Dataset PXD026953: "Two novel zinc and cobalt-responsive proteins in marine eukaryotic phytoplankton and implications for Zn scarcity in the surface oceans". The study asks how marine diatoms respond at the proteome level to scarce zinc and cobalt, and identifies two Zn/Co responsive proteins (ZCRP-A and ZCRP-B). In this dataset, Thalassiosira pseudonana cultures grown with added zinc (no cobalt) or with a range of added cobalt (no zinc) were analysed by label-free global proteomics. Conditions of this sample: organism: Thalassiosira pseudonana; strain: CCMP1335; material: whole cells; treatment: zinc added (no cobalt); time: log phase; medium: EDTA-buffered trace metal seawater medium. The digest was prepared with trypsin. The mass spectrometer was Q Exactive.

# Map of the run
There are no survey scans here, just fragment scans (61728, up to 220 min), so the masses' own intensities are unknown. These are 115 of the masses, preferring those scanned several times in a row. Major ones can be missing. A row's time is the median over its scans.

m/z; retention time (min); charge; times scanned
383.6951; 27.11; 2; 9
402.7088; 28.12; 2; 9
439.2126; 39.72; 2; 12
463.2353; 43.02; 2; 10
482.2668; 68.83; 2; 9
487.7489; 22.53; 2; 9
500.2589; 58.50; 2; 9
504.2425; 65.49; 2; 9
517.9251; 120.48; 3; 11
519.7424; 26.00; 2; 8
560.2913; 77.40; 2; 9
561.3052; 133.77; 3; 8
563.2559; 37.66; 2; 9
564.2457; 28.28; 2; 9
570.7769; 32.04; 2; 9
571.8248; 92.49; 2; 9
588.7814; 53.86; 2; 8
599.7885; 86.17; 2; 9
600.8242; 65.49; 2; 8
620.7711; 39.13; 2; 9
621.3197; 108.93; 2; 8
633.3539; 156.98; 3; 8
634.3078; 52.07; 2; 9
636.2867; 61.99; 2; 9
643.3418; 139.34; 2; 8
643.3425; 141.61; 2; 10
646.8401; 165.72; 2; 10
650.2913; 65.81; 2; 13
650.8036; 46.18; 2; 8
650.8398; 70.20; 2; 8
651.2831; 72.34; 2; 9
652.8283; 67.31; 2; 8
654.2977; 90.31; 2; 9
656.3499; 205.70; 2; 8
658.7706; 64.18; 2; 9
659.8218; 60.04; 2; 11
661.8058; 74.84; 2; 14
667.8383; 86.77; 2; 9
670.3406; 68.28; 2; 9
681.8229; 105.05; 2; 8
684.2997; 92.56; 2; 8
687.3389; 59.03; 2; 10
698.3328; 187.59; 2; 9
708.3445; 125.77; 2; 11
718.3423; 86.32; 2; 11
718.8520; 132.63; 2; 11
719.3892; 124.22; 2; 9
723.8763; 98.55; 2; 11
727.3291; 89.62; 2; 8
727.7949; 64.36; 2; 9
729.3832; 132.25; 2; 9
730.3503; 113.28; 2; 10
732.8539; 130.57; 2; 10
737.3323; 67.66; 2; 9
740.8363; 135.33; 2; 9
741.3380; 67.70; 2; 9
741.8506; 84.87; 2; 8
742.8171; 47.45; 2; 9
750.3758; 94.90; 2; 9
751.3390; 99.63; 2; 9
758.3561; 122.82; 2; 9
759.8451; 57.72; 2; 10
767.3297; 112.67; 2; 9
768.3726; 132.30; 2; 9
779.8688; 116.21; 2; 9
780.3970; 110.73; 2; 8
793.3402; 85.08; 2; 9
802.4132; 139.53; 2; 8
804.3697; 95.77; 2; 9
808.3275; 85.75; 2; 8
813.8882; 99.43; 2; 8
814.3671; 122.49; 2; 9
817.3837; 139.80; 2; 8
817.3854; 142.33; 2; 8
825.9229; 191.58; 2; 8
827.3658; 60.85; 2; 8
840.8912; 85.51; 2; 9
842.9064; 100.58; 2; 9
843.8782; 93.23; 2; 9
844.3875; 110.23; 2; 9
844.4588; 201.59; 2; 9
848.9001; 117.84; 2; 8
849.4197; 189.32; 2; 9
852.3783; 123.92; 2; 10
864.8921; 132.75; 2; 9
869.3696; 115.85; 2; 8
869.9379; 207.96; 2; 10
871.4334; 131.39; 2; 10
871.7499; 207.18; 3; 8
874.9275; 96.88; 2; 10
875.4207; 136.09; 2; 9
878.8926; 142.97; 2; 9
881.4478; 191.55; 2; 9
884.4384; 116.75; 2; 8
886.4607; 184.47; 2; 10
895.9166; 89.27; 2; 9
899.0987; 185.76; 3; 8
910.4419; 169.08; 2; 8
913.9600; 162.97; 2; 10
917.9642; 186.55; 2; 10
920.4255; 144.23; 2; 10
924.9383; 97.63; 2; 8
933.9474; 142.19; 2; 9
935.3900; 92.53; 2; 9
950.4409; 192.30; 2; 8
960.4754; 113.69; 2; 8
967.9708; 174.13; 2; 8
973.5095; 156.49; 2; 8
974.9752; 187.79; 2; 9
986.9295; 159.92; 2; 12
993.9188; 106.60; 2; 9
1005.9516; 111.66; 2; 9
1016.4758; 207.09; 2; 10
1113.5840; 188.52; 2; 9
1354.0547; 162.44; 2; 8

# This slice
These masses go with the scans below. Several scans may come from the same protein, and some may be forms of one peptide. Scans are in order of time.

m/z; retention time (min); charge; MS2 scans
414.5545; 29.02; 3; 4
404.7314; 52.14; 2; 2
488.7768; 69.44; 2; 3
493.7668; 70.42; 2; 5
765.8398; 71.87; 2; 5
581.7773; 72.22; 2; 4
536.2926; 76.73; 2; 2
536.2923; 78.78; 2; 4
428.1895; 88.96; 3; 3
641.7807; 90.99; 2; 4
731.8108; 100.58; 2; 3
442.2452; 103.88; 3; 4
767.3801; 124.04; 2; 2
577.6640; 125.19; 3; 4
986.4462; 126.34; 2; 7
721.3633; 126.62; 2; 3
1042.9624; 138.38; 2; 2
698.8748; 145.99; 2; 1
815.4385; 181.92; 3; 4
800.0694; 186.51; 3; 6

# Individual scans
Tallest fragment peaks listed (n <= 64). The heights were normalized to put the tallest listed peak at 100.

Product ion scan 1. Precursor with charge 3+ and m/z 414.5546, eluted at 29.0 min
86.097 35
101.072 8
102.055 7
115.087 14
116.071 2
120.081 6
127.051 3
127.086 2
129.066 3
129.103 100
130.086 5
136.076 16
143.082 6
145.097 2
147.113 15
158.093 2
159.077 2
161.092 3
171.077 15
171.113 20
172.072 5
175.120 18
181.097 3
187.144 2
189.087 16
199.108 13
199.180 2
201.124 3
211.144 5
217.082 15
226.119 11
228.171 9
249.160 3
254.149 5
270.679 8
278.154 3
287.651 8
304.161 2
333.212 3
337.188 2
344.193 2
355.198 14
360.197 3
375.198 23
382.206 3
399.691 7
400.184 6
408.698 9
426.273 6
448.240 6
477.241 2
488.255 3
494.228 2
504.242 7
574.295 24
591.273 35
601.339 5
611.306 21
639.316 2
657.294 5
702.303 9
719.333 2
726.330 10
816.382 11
Suggested sequence: VKPTPQSEAER
ID confidence: very high
Also possible: none in contention
Labelled peaks: Q immonium (101.072); E immonium (102.055); y1-NH3+ (158.093); y1+ (175.120); b2-NH3+ (211.144); b2+ (228.171); y2+ (304.161); y3+ (375.198); y7-H2O++ (399.691); y7-NH3++ (400.184); y7++ (408.698); b4+ (426.273); y4+ (504.242); y5+ (591.273); y6-NH3+ (702.303); y6+ (719.333); y7+ (816.382)

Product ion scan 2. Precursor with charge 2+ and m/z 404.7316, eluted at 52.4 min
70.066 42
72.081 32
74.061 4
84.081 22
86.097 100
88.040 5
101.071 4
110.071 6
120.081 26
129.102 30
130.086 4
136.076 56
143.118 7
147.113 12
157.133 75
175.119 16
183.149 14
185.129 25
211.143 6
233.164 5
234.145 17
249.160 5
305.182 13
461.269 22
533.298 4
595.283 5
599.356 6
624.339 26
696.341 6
Suggested sequence: LAYINSK
ID confidence: moderate
Also possible: none in contention
Labelled peaks: K-NH3 immonium (84.081); L/I immonium (86.097); y1-H2O+ (129.102); y1-NH3+ (130.086); Y immonium (136.076); y1+ (147.113); a2+ (157.133); b2+ (185.129); y2+ (234.145); y5+ (624.339)

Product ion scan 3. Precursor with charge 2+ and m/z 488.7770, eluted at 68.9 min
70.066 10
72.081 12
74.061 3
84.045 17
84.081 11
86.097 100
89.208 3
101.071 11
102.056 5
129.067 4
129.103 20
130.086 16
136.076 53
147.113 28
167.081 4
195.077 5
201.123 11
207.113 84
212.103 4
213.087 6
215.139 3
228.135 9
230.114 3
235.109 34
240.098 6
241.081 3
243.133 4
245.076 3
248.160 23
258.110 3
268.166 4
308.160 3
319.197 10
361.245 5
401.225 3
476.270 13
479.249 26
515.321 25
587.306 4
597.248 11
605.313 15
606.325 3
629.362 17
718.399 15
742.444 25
Suggested sequence: AYLNPVATK
ID confidence: very high
Also possible: none in contention
Labelled peaks: P immonium (70.066); V immonium (72.081); T immonium (74.061); K-NH3 immonium (84.081); L/I immonium (86.097); y1-H2O+ (129.103); y1-NH3+ (130.086); Y immonium (136.076); y1+ (147.113); y4-NH3++ (201.123); a2+ (207.113); internal NP (212.103); internal LN (228.135); b2+ (235.109); y2+ (248.160); internal PVA (268.166); y3+ (319.197); y5+ (515.321); y6+ (629.362); y7+ (742.444)

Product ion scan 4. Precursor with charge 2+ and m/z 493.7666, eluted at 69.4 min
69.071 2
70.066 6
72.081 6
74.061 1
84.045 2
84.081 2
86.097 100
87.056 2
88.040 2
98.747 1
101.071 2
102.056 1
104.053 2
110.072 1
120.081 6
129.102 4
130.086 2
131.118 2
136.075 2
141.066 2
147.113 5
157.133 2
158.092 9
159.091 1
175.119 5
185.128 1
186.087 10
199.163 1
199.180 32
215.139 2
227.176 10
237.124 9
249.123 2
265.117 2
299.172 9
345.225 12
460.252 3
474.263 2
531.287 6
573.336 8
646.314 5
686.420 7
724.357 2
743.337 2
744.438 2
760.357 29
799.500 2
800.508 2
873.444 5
Suggested sequence: ILNDADGLR
ID confidence: very high
Also possible: none in contention
Labelled peaks: L/I immonium (86.097); N immonium (87.056); D immonium (88.040); y1-NH3+ (158.092); y1+ (175.119); a2+ (199.180); b2+ (227.176); y3+ (345.225); y4+ (460.252); y5+ (531.287); y6+ (646.314); y7-NH3+ (743.337); y7+ (760.357); y8+ (873.444)
Further peaks fit a co-eluting peptide: NALLVANAAK, 2+, precursor 492.80. Ions: y1+ (147.113); b2+ (186.087); b3+ (299.172); y5+ (474.263); y6+ (573.336); y7+ (686.420); y8+ (799.500)

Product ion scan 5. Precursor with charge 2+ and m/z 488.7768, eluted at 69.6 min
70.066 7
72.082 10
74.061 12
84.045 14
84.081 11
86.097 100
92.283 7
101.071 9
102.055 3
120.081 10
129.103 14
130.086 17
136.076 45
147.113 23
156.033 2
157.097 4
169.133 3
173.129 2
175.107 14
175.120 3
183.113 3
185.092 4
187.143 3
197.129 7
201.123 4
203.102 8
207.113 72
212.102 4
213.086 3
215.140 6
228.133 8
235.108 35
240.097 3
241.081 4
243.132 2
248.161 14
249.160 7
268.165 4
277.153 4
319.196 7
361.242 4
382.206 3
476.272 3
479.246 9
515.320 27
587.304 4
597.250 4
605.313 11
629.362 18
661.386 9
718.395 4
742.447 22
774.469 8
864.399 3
Same precursor as scan 3. The peaks in common include that scan's b2+, y1+, y2+, y3+, y5+, y6+ and y7+.
Suggested sequence: AYLNPVATK
ID confidence: very high
Also possible: none in contention
Labelled peaks: P immonium (70.066); V immonium (72.082); T immonium (74.061); K-NH3 immonium (84.081); L/I immonium (86.097); y1-H2O+ (129.103); y1-NH3+ (130.086); Y immonium (136.076); y1+ (147.113); internal PV-CO (169.133); internal PV (197.129); y4-NH3++ (201.123); a2+ (207.113); internal NP (212.102); internal LN (228.133); b2+ (235.108); y2+ (248.161); y5-H2O++ (249.160); internal PVA (268.165); internal YL (277.153); y3+ (319.196); internal NPVA (382.206); y5+ (515.320); y6+ (629.362); y7+ (742.447)

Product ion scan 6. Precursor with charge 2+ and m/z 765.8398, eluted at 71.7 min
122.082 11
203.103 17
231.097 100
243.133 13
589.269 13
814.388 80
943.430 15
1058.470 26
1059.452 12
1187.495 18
Suggested sequence: TEIEDEPQGPMER
ID confidence: very high
Also possible: none in contention
Labelled peaks: a2+ (203.103); b2+ (231.097); internal EI (243.133); y5+ (589.269); y7+ (814.388); y8+ (943.430); y9+ (1058.470); y10+ (1187.495)

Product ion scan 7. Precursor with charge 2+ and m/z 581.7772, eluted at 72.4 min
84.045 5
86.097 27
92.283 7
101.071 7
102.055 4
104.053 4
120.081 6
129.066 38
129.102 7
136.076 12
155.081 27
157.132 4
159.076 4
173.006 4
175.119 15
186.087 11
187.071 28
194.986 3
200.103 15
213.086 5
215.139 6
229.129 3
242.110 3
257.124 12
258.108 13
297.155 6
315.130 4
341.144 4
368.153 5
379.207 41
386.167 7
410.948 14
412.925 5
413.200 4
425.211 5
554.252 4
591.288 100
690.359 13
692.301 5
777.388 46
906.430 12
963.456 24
Suggested sequence: AGAGESVPDGFR
ID confidence: very high
Also possible: none in contention
Labelled peaks: E-H2O immonium (84.045); a2+ (101.071); E immonium (102.055); F immonium (120.081); b2+ (129.066); internal GE-CO (159.076); y1+ (175.119); internal GAG (186.087); internal GE (187.071); b3+ (200.103); internal PD (213.086); a4+ (229.129); b4+ (257.124); internal AGE (258.108); internal GAGE (315.130); b5-H2O+ (368.153); y3+ (379.207); b5+ (386.167); internal ESVP (413.200); b7-H2O+ (554.252); y5+ (591.288); y6+ (690.359); y7+ (777.388); y8+ (906.430); y9+ (963.456)

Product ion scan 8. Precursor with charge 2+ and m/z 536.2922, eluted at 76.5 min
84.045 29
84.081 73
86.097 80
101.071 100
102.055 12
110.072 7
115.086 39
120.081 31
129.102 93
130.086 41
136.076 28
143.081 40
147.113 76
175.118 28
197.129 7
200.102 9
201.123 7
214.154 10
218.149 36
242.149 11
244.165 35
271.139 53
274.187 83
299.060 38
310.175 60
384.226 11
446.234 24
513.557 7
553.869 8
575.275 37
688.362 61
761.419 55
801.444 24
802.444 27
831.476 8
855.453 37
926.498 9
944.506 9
Suggested sequence: AAQLLEGDVR
ID confidence: very high
Also possible: none in contention
Labelled peaks: E-H2O immonium (84.045); L/I immonium (86.097); Q immonium (101.071); E immonium (102.055); a2+ (115.086); b2+ (143.081); y1+ (175.118); b3+ (271.139); y2+ (274.187); b4+ (384.226); y4+ (446.234); y5+ (575.275); y6+ (688.362); y7+ (801.444)

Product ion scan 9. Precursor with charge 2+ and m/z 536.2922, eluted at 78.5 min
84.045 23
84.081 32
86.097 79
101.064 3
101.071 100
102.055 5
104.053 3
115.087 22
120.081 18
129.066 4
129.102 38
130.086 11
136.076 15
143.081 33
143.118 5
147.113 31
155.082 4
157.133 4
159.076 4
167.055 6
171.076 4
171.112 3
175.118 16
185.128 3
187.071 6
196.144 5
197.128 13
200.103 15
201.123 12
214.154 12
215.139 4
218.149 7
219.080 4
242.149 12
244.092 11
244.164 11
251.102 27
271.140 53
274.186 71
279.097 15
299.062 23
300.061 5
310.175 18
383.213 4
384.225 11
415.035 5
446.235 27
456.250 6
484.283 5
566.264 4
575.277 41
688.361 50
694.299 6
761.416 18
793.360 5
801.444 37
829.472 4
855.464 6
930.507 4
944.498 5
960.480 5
The same precursor as scan 8, but 2 min later. Recurring here: scan 8's b3+, b4+, y1+, y2+, y4+, y5+, y6+ and y7+.
Suggested sequence: AAQLLEGDVR
ID confidence: very high
Also possible: none in contention
Labelled peaks: E-H2O immonium (84.045); L/I immonium (86.097); Q immonium (101.071); E immonium (102.055); a2+ (115.087); b2+ (143.081); internal EG-CO (159.076); y1+ (175.118); internal EG (187.071); internal AQ (200.103); internal QL-CO (214.154); internal QL (242.149); b3+ (271.140); y2+ (274.186); b4+ (384.225); y4+ (446.235); y8-H2O++ (456.250); y5+ (575.277); y6+ (688.361); y7+ (801.444)

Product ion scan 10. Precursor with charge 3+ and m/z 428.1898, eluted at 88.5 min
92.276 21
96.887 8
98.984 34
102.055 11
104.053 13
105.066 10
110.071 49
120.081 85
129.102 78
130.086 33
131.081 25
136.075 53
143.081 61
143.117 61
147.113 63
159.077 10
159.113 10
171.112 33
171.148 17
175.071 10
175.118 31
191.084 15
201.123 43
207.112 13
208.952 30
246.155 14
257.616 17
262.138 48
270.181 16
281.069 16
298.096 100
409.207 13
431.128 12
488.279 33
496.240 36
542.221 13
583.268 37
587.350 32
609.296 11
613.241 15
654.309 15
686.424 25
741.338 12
Suggested sequence: C[Carbamidomethyl]HMISASSFDK
ID confidence: very high
Also possible: none in contention
Labelled peaks: M immonium (104.053); H immonium (110.071); F immonium (120.081); y1-H2O+ (129.102); y1-NH3+ (130.086); internal SA-CO (131.081); y1+ (147.113); internal SA (159.077); internal SS (175.071); internal IS (201.123); y2+ (262.138); b2+ (298.096); y3+ (409.207); y4+ (496.240); b4+ (542.221); y5+ (583.268); y6+ (654.309); y7+ (741.338)

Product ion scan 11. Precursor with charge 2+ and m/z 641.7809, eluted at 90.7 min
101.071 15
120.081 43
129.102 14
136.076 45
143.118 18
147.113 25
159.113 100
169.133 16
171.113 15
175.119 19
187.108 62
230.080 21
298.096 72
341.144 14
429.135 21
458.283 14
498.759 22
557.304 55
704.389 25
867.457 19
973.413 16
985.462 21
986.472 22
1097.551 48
Suggested sequence: C[Carbamidomethyl]HMISASSFDK
ID confidence: high
Also possible: none in contention
Labelled peaks: F immonium (120.081); y1-H2O+ (129.102); y1+ (147.113); b2+ (298.096); b3+ (429.135); y9+ (985.462); y9+ 13C (986.472)

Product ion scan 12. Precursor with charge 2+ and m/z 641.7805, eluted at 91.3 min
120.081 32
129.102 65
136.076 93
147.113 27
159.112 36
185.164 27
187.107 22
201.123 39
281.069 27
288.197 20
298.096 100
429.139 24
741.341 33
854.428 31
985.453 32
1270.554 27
The same precursor as scan 11. Recurring here: scan 11's b2+, b3+, y1+ and y9+.
Suggested sequence: C[Carbamidomethyl]HMISASSFDK
ID confidence: high
Also possible: none in contention
Labelled peaks: F immonium (120.081); y1-H2O+ (129.102); y1+ (147.113); internal IS (201.123); b2+ (298.096); b3+ (429.139); y7+ (741.341); y8+ (854.428); y9+ (985.453)

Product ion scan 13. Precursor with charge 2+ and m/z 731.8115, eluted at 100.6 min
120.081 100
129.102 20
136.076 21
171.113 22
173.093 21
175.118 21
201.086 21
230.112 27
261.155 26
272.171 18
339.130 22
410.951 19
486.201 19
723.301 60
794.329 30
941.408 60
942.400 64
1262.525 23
Suggested sequence: EASSFFASDEMNK
ID confidence: very high
Also possible: none in contention
Labelled peaks: F immonium (120.081); y1-H2O+ (129.102); a2+ (173.093); b2+ (201.086); y2+ (261.155); y6+ (723.301); y7+ (794.329); y8+ (941.408); b9+ (942.400); y11+ (1262.525)

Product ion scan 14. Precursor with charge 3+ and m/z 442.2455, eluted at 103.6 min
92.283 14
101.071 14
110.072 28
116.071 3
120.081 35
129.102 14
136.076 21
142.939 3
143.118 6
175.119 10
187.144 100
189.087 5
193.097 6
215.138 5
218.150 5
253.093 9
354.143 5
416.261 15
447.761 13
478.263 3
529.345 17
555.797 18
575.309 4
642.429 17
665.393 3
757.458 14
Suggested sequence: TLSEHDILLQR
ID confidence: very high
Also possible: none in contention
Labelled peaks: Q immonium (101.071); H immonium (110.072); y1+ (175.119); a2+ (187.144); b2+ (215.138); internal HD (253.093); y3+ (416.261); y7++ (447.761); y4+ (529.345); y9++ (555.797); y5+ (642.429); y6+ (757.458)

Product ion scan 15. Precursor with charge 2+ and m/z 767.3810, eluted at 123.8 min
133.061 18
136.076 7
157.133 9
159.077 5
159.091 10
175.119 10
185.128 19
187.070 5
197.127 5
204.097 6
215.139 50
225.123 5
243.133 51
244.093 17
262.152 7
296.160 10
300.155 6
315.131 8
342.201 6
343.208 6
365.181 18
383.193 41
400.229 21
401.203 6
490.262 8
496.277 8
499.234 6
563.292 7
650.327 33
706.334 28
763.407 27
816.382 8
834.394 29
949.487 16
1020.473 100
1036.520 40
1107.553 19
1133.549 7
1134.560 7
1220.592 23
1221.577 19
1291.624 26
Suggested sequence: EIASIWQTDEVSR
ID confidence: very high
Also possible: none in contention
Labelled peaks: internal IA-CO (157.133); internal AS (159.077); W immonium (159.091); y1+ (175.119); internal IA (185.128); a2+ (215.139); b2-H2O+ (225.123); b2+ (243.133); y2+ (262.152); b3-H2O+ (296.160); y3-H2O+ (343.208); b4-H2O+ (383.193); b4+ (401.203); y4+ (490.262); b5-H2O+ (496.277); y6+ (706.334); y7-H2O+ (816.382); y7+ (834.394); y8+ (1020.473); y9+ (1133.549); y9+ 13C (1134.560); y10+ (1220.592); y11+ (1291.624)

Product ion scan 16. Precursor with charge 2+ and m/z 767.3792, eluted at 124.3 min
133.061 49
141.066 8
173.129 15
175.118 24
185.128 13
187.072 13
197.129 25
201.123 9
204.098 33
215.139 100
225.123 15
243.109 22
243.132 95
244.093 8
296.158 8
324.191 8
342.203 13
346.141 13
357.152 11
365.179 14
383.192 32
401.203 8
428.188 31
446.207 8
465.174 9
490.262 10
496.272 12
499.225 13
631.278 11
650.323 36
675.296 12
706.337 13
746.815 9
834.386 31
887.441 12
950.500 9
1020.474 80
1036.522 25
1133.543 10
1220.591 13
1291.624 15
Same precursor as scan 15. Shared peaks include scan 15's y1+, y4+, y6+, y7+, y8+, y9+, y10+ and y11+.
Suggested sequence: EIASIWQTDEVSR
ID confidence: very high
Also possible: none in contention
Labelled peaks: internal SI-CO (173.129); y1+ (175.118); internal IA (185.128); internal SI (201.123); a2+ (215.139); b2-H2O+ (225.123); b2+ (243.132); b3-H2O+ (296.158); b4-H2O+ (383.192); b4+ (401.203); y4+ (490.262); b5-H2O+ (496.272); y6+ (706.337); y7+ (834.386); y8+ (1020.474); y9+ (1133.543); y10+ (1220.591); y11+ (1291.624)

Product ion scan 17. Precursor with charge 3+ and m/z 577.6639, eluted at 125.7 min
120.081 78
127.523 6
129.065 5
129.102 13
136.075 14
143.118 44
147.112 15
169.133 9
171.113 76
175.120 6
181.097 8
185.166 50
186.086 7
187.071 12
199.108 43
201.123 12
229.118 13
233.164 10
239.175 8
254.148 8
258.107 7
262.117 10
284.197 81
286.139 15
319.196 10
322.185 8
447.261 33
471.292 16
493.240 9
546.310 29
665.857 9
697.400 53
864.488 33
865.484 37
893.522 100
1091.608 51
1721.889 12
Suggested sequence: GLLVEGAPTPVGALHATK
ID confidence: high
Also possible: none in contention
Labelled peaks: internal GA (129.065); y1-H2O+ (129.102); a2+ (143.118); y1+ (147.112); b2+ (171.113); internal PT-H2O (181.097); internal EG (187.071); internal PT (199.108); internal VE-CO (201.123); internal VE (229.118); internal PVG (254.148); internal EGA (258.107); b3+ (284.197); internal VEG (286.139); y3+ (319.196); internal ALH (322.185); y9++ (447.261); y11++ (546.310); y14-H2O++ (665.857); y7+ (697.400); y9+ (893.522); b12+ (1091.608)

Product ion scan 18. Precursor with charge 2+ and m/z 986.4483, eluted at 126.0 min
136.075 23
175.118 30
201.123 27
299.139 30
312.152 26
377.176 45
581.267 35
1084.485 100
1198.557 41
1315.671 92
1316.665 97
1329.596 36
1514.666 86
Suggested sequence: VTEQGEMINQNFGFSDR
ID confidence: high
Also possible: none in contention
Labelled peaks: y1+ (175.118); b2+ (201.123); b3-H2O+ (312.152); y3+ (377.176); y5+ (581.267); y9+ (1084.485); y13+ (1514.666)

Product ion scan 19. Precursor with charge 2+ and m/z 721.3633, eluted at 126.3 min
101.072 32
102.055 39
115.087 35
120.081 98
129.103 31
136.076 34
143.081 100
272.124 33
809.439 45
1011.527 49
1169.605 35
Suggested sequence: AAESATTLDFLSSK picked at isotope +1
ID confidence: high
Also possible: none in contention
Labelled peaks: E immonium (102.055); a2+ (115.087); F immonium (120.081); y1-H2O+ (129.103); b2+ (143.081); b3+ (272.124); y7+ (809.439); y9+ (1011.527); y11+ (1169.605)

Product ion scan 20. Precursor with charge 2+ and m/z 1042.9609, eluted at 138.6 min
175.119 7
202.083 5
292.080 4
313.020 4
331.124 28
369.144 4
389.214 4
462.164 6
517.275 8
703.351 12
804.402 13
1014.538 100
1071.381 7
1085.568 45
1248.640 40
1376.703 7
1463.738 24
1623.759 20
Suggested sequence: SNEMC[Carbamidomethyl]SQYAPITWQVDR
ID confidence: very high
Also possible: none in contention
Labelled peaks: y1+ (175.119); b2+ (202.083); internal MC[Carbamidomethyl] (292.080); b3+ (331.124); y3+ (389.214); b4+ (462.164); y4+ (517.275); y5+ (703.351); y6+ (804.402); y8+ (1014.538); b9+ (1071.381); y9+ (1085.568); y10+ (1248.640); y11+ (1376.703); y12+ (1463.738); y13+ (1623.759)

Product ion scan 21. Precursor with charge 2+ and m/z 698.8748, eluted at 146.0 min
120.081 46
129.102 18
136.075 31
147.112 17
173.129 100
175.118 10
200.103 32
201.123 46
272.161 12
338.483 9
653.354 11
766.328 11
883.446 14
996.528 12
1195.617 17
Suggested sequence: TVAQITEYLTEK picked at isotope +1
ID confidence: very high
Also possible: none in contention
Labelled peaks: y1-H2O+ (129.102); Y immonium (136.075); y1+ (147.112); a2+ (173.129); internal AQ (200.103); b2+ (201.123); b3+ (272.161); y5+ (653.354); y7+ (883.446); y8+ (996.528); y10+ (1195.617)

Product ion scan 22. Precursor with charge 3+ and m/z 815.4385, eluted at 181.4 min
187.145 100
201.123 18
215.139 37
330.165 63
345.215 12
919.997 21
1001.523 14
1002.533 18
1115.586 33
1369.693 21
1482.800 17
Suggested sequence: TLDIYTAALLAEQNTDRPLPTK
ID confidence: high
Also possible: none in contention
Labelled peaks: a2+ (187.145); b2+ (215.139); b3+ (330.165); y3+ (345.215); y17++ (919.997); y18++ (1001.523); y20++ (1115.586); y12+ (1369.693); y13+ (1482.800)

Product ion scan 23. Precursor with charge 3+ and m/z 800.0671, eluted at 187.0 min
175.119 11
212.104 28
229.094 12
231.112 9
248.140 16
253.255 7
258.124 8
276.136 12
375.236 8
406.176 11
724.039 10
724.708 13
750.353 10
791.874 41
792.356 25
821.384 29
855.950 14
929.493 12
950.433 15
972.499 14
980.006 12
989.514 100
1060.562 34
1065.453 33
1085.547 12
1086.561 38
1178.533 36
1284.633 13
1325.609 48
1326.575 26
Suggested sequence: GGNPNTFEAILSHAPGTINGQFR
ID confidence: high
Also possible: none in contention
Labelled peaks: y1+ (175.119); b3+ (229.094); y20+++ (724.039); y16++ (855.950); y17++ (929.493); y9-NH3+ (972.499); y18++ (980.006); y9+ (989.514); y10+ (1060.562); y20++ (1085.547); y12+ (1284.633)
Further peaks fit a co-eluting peptide: QFFLDEADEMLSR, 2+, precursor 800.87. Ions: b2+ (276.136); y3+ (375.236); y7+ (821.384); y9+ (1065.453); y10+ (1178.533); y11+ (1325.609)

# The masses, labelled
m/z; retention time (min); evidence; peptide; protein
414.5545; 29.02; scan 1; VKPTPQSEAER; PEPC2
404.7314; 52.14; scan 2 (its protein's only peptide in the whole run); LAYINSK (uncertain); G-protein coupled receptors family 3 profile domain-containing protein (A0AAD3CIT4), if the peptide is right (rests on one peptide)
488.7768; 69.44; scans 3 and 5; AYLNPVATK; PEPC2
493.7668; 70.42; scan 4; ILNDADGLR; PEPC2
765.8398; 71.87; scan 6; TEIEDEPQGPMER; Uncharacterized protein (B8BV44)
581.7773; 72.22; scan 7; AGAGESVPDGFR; deltaCA
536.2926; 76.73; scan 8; AAQLLEGDVR; PEPC2
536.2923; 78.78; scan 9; AAQLLEGDVR; PEPC2
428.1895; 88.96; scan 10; C[Carbamidomethyl]HMISASSFDK; deltaCA
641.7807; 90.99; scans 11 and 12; C[Carbamidomethyl]HMISASSFDK; deltaCA
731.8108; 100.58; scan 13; EASSFFASDEMNK; deltaCA
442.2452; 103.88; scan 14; TLSEHDILLQR; PEPC2
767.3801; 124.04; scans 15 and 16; EIASIWQTDEVSR; PEPC2
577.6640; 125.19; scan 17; GLLVEGAPTPVGALHATK; PEPC2
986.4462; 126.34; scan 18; VTEQGEMINQNFGFSDR; PEPC2
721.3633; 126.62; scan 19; AAESATTLDFLSSK picked at isotope +1; deltaCA
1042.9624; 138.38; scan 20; SNEMC[Carbamidomethyl]SQYAPITWQVDR; deltaCA
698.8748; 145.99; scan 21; TVAQITEYLTEK picked at isotope +1; Uncharacterized protein (B8BV44)
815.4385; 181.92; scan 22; TLDIYTAALLAEQNTDRPLPTK; PEPC2
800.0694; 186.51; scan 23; GGNPNTFEAILSHAPGTINGQFR; PEPC2

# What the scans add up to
- Scans 1, 3, 4, 5, 8, 9, 14, 15, 16, 17, 18, 22 and 23: 10 peptides of phosphoenolpyruvate carboxylase (PEPC2, W8VLS4, Thalassiosira pseudonana). These scans cover residues 203-220, 277-285, 303-326, 399-408, 444-452, 741-780, 784-805 and 972-982 of its 1036 residues.
- Scans 6 and 21: 2 peptides of Uncharacterized protein (THAPSDRAFT_2705, B8BV44, Thalassiosira pseudonana). These scans cover residues 341-353 and 489-500 of its 683 residues.
- Scans 7, 10, 11, 12, 13, 19 and 20: 5 peptides of Delta carbonic anhydrase (deltaCA, W8VYH0, Thalassiosira pseudonana). These scans cover residues 50-76, 169-180, 305-321 and 323-333 of its 369 residues.